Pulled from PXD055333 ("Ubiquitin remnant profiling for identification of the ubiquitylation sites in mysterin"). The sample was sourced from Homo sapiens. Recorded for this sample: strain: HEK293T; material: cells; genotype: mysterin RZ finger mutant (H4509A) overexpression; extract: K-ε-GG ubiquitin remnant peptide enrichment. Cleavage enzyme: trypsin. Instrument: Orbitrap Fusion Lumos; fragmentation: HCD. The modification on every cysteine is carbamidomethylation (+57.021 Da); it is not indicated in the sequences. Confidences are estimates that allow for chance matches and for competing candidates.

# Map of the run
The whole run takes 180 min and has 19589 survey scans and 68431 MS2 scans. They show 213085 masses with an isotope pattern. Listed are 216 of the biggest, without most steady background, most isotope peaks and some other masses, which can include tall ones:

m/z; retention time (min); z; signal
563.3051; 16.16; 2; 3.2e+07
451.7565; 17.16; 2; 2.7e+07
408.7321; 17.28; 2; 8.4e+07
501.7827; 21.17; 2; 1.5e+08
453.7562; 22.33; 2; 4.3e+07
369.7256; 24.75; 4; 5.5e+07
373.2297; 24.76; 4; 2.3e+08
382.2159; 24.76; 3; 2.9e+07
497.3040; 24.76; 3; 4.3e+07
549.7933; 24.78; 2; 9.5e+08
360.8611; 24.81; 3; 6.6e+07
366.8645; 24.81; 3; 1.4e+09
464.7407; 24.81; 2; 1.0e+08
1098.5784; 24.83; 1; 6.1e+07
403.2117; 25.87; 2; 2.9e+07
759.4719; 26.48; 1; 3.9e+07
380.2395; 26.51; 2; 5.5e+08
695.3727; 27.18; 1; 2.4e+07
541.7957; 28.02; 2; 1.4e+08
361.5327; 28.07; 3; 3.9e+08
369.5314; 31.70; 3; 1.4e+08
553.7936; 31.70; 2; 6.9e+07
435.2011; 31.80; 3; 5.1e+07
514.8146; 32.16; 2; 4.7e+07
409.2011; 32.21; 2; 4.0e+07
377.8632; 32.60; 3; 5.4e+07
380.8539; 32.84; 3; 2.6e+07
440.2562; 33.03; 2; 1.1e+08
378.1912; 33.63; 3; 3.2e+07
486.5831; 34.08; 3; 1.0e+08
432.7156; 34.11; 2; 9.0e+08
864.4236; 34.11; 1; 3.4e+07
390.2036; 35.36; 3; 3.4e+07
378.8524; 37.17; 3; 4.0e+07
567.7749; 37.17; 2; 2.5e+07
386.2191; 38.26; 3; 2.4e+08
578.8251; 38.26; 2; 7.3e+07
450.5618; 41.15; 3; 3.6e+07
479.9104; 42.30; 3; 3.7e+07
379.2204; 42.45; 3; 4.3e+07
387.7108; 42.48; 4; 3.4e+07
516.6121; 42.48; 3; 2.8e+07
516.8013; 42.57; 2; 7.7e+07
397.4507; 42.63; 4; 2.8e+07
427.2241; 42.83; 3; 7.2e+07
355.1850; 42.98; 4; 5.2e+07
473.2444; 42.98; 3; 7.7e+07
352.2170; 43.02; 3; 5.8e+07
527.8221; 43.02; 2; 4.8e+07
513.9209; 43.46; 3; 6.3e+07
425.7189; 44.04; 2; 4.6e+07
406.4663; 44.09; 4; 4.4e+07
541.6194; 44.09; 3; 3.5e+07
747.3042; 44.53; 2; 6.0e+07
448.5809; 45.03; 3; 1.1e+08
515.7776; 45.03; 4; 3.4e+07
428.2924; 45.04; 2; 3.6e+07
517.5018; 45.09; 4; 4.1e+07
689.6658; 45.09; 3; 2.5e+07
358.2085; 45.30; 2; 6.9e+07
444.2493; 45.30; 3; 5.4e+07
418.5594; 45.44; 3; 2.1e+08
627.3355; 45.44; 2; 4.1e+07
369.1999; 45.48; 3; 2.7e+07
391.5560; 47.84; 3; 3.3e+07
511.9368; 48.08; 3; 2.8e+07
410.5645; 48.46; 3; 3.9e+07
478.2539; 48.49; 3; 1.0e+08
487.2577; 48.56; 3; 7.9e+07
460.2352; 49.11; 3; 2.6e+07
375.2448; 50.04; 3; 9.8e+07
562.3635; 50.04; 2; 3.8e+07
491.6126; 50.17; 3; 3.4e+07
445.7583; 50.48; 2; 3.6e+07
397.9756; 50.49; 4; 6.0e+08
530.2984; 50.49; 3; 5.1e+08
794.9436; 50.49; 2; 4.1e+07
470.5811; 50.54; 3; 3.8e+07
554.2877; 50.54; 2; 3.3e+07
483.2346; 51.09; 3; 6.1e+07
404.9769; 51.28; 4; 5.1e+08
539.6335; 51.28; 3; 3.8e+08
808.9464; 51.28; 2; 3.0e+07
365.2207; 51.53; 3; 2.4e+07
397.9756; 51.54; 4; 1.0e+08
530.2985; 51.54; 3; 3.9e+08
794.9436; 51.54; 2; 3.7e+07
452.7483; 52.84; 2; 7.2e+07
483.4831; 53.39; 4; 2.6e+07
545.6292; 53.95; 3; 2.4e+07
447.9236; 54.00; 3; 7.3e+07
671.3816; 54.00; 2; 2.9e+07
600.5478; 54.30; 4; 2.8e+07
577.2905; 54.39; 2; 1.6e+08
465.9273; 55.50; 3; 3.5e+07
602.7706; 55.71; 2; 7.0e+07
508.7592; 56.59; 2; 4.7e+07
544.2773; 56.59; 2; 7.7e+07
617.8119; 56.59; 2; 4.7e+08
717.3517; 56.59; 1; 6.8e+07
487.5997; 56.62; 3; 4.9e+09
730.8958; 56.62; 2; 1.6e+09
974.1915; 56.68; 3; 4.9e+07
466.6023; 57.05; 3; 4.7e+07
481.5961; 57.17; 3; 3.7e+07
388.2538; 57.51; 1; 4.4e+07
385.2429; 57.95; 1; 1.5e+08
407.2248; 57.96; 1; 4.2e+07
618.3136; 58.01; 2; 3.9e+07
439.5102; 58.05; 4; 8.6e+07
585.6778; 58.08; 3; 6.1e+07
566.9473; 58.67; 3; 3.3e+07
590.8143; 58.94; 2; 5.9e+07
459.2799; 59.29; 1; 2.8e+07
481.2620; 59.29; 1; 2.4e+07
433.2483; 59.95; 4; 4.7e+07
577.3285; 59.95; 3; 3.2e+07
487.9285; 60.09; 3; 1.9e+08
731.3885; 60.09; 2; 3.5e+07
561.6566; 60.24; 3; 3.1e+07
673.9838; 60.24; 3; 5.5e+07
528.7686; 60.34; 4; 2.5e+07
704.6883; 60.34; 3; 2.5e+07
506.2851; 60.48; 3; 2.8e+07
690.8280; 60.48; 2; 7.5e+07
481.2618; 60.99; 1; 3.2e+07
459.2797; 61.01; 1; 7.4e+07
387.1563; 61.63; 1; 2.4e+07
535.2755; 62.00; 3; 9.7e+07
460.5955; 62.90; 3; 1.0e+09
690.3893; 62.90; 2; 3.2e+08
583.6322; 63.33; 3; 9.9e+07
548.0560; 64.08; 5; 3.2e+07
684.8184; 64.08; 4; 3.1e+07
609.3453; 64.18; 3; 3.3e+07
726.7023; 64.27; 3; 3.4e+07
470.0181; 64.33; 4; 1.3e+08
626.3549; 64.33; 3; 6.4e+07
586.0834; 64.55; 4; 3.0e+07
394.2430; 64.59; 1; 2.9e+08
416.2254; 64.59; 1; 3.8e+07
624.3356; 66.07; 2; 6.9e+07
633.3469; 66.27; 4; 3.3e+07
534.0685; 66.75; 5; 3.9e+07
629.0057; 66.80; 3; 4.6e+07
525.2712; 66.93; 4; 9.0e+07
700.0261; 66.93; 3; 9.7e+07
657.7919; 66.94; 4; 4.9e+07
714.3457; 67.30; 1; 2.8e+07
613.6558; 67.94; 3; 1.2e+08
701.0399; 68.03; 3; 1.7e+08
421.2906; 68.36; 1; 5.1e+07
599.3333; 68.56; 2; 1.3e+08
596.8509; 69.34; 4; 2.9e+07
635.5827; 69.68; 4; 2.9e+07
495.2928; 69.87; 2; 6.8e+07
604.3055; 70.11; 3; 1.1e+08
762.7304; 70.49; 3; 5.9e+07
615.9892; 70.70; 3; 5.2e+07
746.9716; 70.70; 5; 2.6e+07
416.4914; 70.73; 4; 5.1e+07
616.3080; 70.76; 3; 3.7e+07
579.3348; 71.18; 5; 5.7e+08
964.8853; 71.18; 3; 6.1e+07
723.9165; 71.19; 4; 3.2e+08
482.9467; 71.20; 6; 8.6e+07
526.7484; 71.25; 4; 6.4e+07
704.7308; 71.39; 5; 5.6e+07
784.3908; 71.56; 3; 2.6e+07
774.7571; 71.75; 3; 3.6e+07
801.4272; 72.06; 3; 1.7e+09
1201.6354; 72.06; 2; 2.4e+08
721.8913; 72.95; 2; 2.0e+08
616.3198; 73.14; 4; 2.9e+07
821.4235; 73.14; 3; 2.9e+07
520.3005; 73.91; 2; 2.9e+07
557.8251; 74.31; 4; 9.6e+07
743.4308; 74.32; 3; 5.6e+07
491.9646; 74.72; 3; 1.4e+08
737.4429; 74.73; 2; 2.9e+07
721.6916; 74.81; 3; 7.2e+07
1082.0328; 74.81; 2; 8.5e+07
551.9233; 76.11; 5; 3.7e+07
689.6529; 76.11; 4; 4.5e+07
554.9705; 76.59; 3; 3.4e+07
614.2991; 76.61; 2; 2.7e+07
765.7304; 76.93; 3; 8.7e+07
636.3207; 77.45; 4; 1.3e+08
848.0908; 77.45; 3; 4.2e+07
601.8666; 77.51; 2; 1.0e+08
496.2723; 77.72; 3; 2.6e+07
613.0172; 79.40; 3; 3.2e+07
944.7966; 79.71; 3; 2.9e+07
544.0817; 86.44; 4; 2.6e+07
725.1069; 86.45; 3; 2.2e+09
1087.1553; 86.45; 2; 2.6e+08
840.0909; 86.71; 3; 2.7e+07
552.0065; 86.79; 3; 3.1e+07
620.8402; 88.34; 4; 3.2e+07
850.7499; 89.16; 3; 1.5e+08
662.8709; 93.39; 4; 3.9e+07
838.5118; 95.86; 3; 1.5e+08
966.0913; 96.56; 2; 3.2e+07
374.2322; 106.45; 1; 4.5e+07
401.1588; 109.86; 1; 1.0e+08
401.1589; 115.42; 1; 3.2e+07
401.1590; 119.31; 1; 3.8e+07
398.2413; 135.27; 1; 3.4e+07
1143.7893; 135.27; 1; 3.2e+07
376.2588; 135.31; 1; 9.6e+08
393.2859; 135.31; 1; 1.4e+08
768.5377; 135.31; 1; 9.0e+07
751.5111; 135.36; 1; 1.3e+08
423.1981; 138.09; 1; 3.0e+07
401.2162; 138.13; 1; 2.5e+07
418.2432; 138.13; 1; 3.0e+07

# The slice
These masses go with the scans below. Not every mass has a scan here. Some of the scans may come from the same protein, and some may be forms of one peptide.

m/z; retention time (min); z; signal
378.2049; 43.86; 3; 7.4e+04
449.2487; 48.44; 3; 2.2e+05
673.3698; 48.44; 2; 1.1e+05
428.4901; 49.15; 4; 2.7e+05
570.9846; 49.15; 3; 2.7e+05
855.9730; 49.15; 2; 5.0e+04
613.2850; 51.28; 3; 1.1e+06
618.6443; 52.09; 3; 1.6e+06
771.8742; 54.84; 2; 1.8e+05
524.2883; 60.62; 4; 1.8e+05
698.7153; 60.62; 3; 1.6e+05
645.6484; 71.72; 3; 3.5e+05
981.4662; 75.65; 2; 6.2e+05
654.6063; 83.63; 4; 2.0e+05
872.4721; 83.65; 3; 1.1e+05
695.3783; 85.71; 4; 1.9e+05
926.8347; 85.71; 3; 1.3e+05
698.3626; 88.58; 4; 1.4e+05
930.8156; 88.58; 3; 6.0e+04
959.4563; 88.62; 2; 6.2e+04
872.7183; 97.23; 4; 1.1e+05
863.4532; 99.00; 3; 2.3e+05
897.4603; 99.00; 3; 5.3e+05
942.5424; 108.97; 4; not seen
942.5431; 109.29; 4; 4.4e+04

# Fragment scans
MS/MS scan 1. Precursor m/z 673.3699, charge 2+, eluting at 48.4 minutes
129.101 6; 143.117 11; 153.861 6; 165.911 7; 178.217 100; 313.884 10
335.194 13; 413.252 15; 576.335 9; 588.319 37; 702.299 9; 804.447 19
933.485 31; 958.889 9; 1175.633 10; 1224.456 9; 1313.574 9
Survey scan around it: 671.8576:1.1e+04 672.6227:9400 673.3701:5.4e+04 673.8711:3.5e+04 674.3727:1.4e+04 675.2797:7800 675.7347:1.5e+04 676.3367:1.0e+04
Possible sequences:
1. GIK(gg)EEVQLTSK [99%]
Fragment matches:
129.101	y(1)-H2O
143.117	a(2)
335.194	y(3)
413.252	b(3)
576.335	y(5)
588.319	y(9) 2+
804.447	y(7)
933.485	y(8)
1175.633	y(9)

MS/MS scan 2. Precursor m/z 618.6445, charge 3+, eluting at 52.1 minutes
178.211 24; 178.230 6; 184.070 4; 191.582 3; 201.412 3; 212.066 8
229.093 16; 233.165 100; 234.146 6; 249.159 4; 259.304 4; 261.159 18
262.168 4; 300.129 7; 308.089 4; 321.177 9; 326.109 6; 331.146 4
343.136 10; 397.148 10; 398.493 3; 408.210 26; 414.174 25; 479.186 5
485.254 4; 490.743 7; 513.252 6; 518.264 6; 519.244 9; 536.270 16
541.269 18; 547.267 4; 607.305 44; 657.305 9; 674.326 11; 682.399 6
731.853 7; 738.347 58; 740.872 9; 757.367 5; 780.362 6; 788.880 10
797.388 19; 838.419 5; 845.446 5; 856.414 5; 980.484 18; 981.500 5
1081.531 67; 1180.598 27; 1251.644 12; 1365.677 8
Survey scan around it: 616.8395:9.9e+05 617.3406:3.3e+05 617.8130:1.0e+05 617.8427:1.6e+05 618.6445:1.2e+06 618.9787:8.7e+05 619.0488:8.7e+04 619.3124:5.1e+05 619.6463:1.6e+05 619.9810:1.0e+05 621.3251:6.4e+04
Possible sequences:
1. FINNNAVTK(gg)MAQSSSK [99%]
Fragment matches:
229.093	internal NN
233.165	a(2)
234.146	y(2)
261.159	b(2)
300.129	internal NNA
321.177	y(3)
331.146	internal MAQ
343.136	internal NNN
408.210	y(4)
414.174	internal NNNA
490.743	y(8) 2+
519.244	y(5)-NH3
536.270	y(5)
541.269	y(9) 2+
607.305	y(6)
657.305	b(6)-NH3
674.326	b(6)
731.853	y(13)-NH3 2+
738.347	y(7)
788.880	y(14)-NH3 2+
797.388	y(14) 2+
980.484	y(8)
1081.531	y(9)
1180.598	y(10)
1251.644	y(11)
1365.677	y(12)

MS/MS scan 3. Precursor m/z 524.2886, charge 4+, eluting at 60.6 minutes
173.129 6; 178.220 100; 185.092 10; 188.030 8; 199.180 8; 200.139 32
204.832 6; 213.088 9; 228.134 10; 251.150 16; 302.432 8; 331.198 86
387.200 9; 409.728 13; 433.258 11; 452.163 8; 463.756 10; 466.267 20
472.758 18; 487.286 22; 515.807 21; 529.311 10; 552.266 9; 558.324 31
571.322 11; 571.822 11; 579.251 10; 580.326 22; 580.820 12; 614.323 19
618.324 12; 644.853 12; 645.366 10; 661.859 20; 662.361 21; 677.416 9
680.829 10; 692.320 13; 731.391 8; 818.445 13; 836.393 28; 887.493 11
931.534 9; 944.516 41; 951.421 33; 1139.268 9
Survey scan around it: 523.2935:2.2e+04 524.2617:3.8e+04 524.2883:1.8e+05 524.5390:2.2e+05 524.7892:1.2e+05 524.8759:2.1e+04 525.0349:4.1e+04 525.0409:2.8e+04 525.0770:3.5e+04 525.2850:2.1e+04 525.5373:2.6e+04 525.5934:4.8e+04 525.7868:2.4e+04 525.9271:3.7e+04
Possible sequences:
1. NLLHSLQSSGIGSK(gg)AGVPSK [90%]
Fragment matches:
200.139	a(2)
228.134	b(2)
331.198	y(3)
387.200	internal GSK(gg)
463.756	y(9)-H2O 2+
472.758	y(9) 2+
487.286	y(5)
529.311	y(10) 2+
558.324	y(6)
644.853	y(13) 2+
887.493	y(8)
944.516	y(9)

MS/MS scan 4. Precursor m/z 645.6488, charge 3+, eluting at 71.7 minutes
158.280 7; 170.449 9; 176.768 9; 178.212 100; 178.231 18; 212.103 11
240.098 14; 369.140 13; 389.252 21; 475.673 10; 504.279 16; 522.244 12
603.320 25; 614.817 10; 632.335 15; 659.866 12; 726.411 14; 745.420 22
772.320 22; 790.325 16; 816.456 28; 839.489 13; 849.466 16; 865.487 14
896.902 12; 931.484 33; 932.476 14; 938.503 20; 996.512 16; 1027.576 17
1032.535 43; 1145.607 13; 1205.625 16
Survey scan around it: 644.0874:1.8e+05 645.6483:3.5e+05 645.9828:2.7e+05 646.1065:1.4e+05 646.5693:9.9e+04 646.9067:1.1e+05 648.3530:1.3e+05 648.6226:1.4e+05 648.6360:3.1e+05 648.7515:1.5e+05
Possible sequences:
1. QQEMMAALTDAIQDK(gg)K [90%]
2. QQEMMAALTDAIQDKK(gg) [5%]
Localization is not certain.
Fragment matches under the best match:
240.098	b(2)-NH3
369.140	b(3)-NH3
389.252	y(2)
504.279	y(3)
632.335	y(4)
745.420	y(5)
772.320	b(7)-H2O
790.325	b(7)
816.456	y(6)
931.484	y(7)
1032.535	y(8)
1145.607	y(9)

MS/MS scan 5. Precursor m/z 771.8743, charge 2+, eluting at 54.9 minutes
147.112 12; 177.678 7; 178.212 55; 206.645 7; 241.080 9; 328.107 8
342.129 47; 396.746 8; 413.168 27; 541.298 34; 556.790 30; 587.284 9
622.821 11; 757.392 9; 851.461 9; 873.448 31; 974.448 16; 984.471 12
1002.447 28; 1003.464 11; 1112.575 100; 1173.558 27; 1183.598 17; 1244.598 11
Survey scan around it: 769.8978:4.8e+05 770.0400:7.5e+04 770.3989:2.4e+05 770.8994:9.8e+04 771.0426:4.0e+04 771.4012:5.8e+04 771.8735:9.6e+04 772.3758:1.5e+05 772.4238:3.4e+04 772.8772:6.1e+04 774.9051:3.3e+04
Possible sequences: no confident match

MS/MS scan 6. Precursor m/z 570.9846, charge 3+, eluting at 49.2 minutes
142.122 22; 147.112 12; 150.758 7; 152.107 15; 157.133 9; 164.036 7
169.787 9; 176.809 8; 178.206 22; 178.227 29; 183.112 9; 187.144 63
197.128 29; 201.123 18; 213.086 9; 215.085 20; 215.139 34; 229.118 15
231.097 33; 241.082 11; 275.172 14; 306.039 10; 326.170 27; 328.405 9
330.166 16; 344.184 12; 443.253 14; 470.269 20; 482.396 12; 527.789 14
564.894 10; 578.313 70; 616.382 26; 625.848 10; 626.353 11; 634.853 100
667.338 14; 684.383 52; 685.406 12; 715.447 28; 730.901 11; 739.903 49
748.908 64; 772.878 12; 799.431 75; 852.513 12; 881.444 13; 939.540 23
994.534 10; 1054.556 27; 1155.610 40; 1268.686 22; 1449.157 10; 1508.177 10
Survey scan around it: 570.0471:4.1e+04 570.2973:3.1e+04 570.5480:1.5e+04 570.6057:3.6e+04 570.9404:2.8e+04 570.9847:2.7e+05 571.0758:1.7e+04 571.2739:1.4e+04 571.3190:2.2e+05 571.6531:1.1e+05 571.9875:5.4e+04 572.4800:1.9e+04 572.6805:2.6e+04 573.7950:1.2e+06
Possible sequences:
1. LTEVLTDSHVK(gg)VQK [98%]
Fragment matches:
147.112	y(1)
187.144	a(2)
197.128	b(2)-H2O
201.123	internal EV-CO
213.086	internal TE-H2O
215.139	b(2)
229.118	internal EV
231.097	internal TE
275.172	y(2)
326.170	b(3)-H2O
330.166	internal TEV
344.184	b(3)
443.253	b(4)
470.269	y(7) 2+
527.789	y(8) 2+
578.313	y(9) 2+
616.382	y(4)
625.848	y(10)-H2O 2+
626.353	y(10)-H2O 2+ M+1
634.853	y(10) 2+
684.383	y(11) 2+
715.447	y(5)
739.903	y(12)-H2O 2+
748.908	y(12) 2+
799.431	y(13) 2+
852.513	y(6)
939.540	y(7)
1054.556	y(8)
1155.610	y(9)
1268.686	y(10)

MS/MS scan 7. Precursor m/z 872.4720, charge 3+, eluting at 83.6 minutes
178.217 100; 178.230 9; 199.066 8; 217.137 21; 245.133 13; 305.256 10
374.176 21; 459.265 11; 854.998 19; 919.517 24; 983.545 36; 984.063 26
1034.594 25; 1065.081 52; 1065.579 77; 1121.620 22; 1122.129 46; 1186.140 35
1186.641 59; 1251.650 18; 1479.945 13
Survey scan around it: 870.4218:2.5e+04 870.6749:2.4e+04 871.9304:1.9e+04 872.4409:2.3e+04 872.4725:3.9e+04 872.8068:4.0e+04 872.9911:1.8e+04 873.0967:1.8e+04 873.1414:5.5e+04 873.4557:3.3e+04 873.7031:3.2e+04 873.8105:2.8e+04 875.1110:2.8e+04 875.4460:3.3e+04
Possible sequences:
1. LMEIYQEK(gg)LYRPPPVLDALGR [90%]
Fragment matches:
217.137	a(2)
245.133	b(2)
374.176	b(3)
854.998	y(14) 2+
919.517	y(15) 2+
983.545	y(16) 2+
1034.594	y(10)
1065.081	y(17) 2+
1065.579	y(17) 2+ M+1
1121.620	y(18) 2+
1122.129	y(18) 2+ M+1
1186.140	y(19) 2+
1186.641	y(19) 2+ M+1
1251.650	y(20) 2+

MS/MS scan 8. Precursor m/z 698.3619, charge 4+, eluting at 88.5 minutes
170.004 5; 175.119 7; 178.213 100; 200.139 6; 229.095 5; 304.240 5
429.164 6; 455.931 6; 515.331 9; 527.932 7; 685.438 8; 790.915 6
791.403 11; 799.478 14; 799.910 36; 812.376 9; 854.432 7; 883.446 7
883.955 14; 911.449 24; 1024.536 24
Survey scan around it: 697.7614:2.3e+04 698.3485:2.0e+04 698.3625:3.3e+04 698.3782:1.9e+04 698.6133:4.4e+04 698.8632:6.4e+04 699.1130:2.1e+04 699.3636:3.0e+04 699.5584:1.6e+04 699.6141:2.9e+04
Possible sequences:
1. GLMELHMVLPAPDTDEK(gg)NGLNLLR [90%]
Fragment matches:
175.119	y(1)
429.164	internal PDTD
515.331	y(4)
685.438	y(6)
791.403	y(13)-NH3 2+
799.478	y(7)
799.910	y(13) 2+
812.376	b(7)
883.955	y(15) 2+
911.449	b(8)
1024.536	b(9)

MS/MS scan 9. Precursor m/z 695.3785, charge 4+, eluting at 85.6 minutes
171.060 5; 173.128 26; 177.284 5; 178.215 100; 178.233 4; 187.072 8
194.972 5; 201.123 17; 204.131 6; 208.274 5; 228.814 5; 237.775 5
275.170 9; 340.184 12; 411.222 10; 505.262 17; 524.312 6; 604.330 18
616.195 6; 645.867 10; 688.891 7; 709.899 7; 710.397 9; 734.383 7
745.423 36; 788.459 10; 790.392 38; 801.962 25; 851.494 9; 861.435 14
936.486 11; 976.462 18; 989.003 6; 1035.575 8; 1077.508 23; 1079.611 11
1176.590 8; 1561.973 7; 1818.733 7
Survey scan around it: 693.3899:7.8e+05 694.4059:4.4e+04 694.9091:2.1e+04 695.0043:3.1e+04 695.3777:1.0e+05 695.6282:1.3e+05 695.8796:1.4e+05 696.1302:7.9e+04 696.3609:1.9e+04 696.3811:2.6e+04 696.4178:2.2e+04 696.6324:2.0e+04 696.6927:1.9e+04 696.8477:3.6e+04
Possible sequences:
1. TVLSSHK(gg)VLPLEALVTDAGEVTEAGK [99%]
Fragment matches:
173.128	a(2)
187.072	internal DA
201.123	b(2)
204.131	y(2)
275.170	y(3)
340.184	internal PLE
411.222	internal PLEA
505.262	y(5)
604.330	y(6)
709.899	b(12) 2+
710.397	b(12) 2+ M+1
745.423	b(13) 2+
790.392	y(8)
801.962	b(14) 2+
851.494	b(15) 2+
861.435	y(9)
976.462	y(10)
1077.508	y(11)
1079.611	b(9)
1176.590	y(12)

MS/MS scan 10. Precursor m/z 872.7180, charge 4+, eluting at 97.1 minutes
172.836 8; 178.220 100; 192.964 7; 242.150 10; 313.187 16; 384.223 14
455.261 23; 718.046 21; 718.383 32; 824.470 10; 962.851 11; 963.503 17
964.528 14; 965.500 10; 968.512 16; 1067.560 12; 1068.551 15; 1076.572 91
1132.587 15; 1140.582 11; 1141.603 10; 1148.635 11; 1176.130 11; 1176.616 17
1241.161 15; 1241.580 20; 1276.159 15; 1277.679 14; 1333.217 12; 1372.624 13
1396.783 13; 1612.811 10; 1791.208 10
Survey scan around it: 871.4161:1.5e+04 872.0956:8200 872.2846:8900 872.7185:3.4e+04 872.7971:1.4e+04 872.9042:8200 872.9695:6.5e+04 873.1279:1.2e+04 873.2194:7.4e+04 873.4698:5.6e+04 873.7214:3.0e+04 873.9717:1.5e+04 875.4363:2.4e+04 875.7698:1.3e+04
Possible sequences:
1. ALQAAIQQLAEAQPEATAK(gg)NLLHSLQSSGIGSK [85%]
Fragment matches:
313.187	b(3)
384.223	b(4)
455.261	b(5)
718.046	y(20) 3+
718.383	y(20) 3+ M+1
824.470	b(8)
963.503	y(10)
1067.560	y(20)-H2O 2+
1076.572	y(20) 2+
1140.582	y(21) 2+
1176.130	y(22) 2+
1276.159	y(24) 2+

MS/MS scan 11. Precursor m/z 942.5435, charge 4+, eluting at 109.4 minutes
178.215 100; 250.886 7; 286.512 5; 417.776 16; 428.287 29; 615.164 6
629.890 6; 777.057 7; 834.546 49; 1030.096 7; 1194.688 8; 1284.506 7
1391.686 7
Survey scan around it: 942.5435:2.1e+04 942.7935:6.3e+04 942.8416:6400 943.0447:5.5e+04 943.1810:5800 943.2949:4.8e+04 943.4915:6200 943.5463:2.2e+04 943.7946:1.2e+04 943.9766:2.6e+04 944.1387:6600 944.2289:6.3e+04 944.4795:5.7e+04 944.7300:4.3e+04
Possible sequences:
1. VK(gg)PIVAKLIAALSTPSQQVQESVASCLPPLVPAIK [30%]
2. VKPIVAK(gg)LIAALSTPSQQVQESVASCLPPLVPAIK [30%]
Localization is not certain.
Fragment matches under the best match:
417.776	y(8) 2+
428.287	y(4)
834.546	y(8)
1194.688	y(11)

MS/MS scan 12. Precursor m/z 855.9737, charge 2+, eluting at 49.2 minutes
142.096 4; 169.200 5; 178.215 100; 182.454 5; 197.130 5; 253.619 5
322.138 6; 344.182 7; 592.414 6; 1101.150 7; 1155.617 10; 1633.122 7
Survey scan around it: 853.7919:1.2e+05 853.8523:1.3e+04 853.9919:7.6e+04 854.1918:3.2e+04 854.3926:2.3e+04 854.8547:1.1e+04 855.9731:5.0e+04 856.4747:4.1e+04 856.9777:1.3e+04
Possible sequences:
1. LTEVLTDSHVK(gg)VQK [55%]
Fragment matches:
197.130	b(2)-H2O
344.182	b(3)
1155.617	y(9)

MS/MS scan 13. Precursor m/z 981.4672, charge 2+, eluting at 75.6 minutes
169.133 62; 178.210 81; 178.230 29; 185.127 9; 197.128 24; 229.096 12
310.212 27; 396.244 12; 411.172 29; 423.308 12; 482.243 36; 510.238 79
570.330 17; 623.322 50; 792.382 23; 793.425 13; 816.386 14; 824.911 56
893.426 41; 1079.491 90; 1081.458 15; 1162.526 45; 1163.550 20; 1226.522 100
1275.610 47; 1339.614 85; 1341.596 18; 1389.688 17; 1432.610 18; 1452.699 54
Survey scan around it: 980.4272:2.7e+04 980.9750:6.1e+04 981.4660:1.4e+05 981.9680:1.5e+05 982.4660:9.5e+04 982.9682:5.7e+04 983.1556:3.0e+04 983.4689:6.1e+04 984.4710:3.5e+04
Possible sequences: unidentified

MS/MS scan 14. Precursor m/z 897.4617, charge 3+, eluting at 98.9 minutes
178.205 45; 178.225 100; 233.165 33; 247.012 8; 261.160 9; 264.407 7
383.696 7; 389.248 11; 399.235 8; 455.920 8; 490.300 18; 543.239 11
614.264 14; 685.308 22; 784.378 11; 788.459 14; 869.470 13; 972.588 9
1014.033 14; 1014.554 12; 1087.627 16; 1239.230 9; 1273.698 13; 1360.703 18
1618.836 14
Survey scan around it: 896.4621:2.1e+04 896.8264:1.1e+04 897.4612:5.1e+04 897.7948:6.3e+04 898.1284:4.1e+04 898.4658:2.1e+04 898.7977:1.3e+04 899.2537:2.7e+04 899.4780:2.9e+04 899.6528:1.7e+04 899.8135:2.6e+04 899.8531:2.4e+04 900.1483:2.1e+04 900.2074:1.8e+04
Possible sequences:
1. LFNDSSPVVLEESWDALNAITK(gg)K [90%]
Fragment matches:
233.165	a(2)
261.160	b(2)
389.248	y(2)
490.300	y(3)
788.459	y(6)
972.588	y(8)
1014.033	y(17) 2+
1087.627	y(9)
1273.698	y(10)
1360.703	y(11)
1618.836	y(13)

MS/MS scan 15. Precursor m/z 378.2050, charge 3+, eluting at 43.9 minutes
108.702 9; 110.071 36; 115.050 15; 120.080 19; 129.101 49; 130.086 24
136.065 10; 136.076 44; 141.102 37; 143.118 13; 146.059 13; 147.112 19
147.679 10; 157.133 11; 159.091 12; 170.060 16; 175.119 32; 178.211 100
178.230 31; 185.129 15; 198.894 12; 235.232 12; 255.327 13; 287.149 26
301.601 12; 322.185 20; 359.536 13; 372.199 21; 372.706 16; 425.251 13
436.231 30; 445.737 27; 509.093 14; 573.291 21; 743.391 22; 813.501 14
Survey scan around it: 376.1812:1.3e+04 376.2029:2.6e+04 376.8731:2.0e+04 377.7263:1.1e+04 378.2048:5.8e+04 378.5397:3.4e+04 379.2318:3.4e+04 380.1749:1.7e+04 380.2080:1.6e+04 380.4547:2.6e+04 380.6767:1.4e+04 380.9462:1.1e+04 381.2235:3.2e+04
Possible sequences:
1. K(gg)FGLHNFR [99%]
Fragment matches:
110.071	H immonium
120.080	F immonium
175.119	y(1)
287.149	y(4) 2+
322.185	y(2)
372.199	y(6) 2+
436.231	y(3)
445.737	y(7) 2+
573.291	y(4)
743.391	y(6)

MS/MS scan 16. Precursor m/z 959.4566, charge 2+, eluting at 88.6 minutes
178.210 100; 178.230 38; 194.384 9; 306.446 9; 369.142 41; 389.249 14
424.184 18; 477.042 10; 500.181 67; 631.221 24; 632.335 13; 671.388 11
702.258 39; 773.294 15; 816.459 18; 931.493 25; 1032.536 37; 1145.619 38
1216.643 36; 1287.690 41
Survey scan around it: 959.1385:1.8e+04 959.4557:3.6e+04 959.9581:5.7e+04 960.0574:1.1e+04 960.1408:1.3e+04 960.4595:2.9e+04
Compared with scan 4, the neutral mass is about 17.03 Da lighter. The peaks in common include that scan's y(2), y(4), y(6), y(7), y(8) and y(9). Moved by the same mass: that scan's b(7) to 773.294.
Possible sequences:
1. (pyro)-QQEMMAALTDAIQDK(gg)K [98%]
Fragment matches:
369.142	b(3)
389.249	y(2)
500.181	b(4)
631.221	b(5)
632.335	y(4)
702.258	b(6)
773.294	b(7)
816.459	y(6)
931.493	y(7)
1032.536	y(8)
1145.619	y(9)
1216.643	y(10)
1287.690	y(11)

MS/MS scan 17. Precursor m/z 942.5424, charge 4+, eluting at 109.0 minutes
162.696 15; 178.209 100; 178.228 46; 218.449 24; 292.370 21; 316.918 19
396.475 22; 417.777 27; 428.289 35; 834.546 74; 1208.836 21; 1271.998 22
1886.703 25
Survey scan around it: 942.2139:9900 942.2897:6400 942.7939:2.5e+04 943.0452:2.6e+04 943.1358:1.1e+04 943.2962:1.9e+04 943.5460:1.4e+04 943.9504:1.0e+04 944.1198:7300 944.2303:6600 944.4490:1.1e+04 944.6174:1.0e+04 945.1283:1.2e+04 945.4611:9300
Possible sequences:
1. VK(gg)PIVAKLIAALSTPSQQVQESVASCLPPLVPAIK [30%]
2. VKPIVAK(gg)LIAALSTPSQQVQESVASCLPPLVPAIK [25%]
Localization is not certain.
Fragment matches under the best match:
417.777	y(8) 2+
428.289	y(4)
834.546	y(8)

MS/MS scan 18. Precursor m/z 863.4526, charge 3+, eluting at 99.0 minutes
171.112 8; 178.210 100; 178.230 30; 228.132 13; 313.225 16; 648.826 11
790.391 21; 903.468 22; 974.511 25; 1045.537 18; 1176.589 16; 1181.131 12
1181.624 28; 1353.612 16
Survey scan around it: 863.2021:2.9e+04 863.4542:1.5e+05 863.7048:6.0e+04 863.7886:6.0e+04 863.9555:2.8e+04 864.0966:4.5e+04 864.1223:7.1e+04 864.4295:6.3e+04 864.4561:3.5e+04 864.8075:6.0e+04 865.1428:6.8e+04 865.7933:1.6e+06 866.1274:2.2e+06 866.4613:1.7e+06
Possible sequences:
1. GLGILSLK(gg)QQEMMAALTDAIQDK [90%]
Fragment matches:
171.112	b(2)
228.132	b(3)
790.391	y(7)
903.468	y(8)
974.511	y(9)
1045.537	y(10)
1176.589	y(11)

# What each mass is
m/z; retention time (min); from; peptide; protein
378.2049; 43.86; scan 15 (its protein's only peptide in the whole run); K(gg)FGLHNFR; BLM (rests on one peptide)
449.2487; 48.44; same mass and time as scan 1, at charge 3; GIK(gg)EEVQLTSK; GCN1
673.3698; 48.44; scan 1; GIK(gg)EEVQLTSK; GCN1
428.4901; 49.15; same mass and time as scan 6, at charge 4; LTEVLTDSHVK(gg)VQK; GCN1
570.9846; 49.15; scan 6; LTEVLTDSHVK(gg)VQK; GCN1
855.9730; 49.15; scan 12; LTEVLTDSHVK(gg)VQK (uncertain); GCN1, if the peptide is right
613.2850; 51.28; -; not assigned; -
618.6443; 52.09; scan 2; FINNNAVTK(gg)MAQSSSK; CUL1
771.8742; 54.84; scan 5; not assigned; -
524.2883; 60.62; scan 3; NLLHSLQSSGIGSK(gg)AGVPSK; GCN1
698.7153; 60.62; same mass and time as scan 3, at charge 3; NLLHSLQSSGIGSK(gg)AGVPSK; GCN1
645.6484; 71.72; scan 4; QQEMMAALTDAIQDK(gg)K (site uncertain); GCN1
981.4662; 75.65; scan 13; not assigned; -
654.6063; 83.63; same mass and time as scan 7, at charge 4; LMEIYQEK(gg)LYRPPPVLDALGR; GCN1
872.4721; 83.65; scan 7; LMEIYQEK(gg)LYRPPPVLDALGR; GCN1
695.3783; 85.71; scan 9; TVLSSHK(gg)VLPLEALVTDAGEVTEAGK; GCN1
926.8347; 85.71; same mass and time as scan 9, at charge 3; TVLSSHK(gg)VLPLEALVTDAGEVTEAGK; GCN1
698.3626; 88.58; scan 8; GLMELHMVLPAPDTDEK(gg)NGLNLLR; GCN1
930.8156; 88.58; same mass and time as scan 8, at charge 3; GLMELHMVLPAPDTDEK(gg)NGLNLLR; GCN1
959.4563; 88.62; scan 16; (pyro)-QQEMMAALTDAIQDK(gg)K; GCN1
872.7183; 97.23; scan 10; ALQAAIQQLAEAQPEATAK(gg)NLLHSLQSSGIGSK; GCN1
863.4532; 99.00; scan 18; GLGILSLK(gg)QQEMMAALTDAIQDK; GCN1
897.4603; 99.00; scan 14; LFNDSSPVVLEESWDALNAITK(gg)K; GCN1
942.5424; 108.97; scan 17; VK(gg)PIVAKLIAALSTPSQQVQESVASCLPPLVPAIK (only a guess); GCN1, if the peptide is right
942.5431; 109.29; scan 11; VK(gg)PIVAKLIAALSTPSQQVQESVASCLPPLVPAIK (only a guess); GCN1, if the peptide is right

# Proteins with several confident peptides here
- Scans 1, 3, 4, 6, 7, 8, 9, 10, 14, 16 and 18: 10 peptides of Stalled ribosome sensor GCN1 (GCN1, Q92616). These scans cover residues 69-107, 610-635, 819-829, 1105-1128, 1201-1221, 1407-1430, 1543-1556 and 2200-2222 of its 2671 residues. Scans 11, 12 and 17 may belong here too.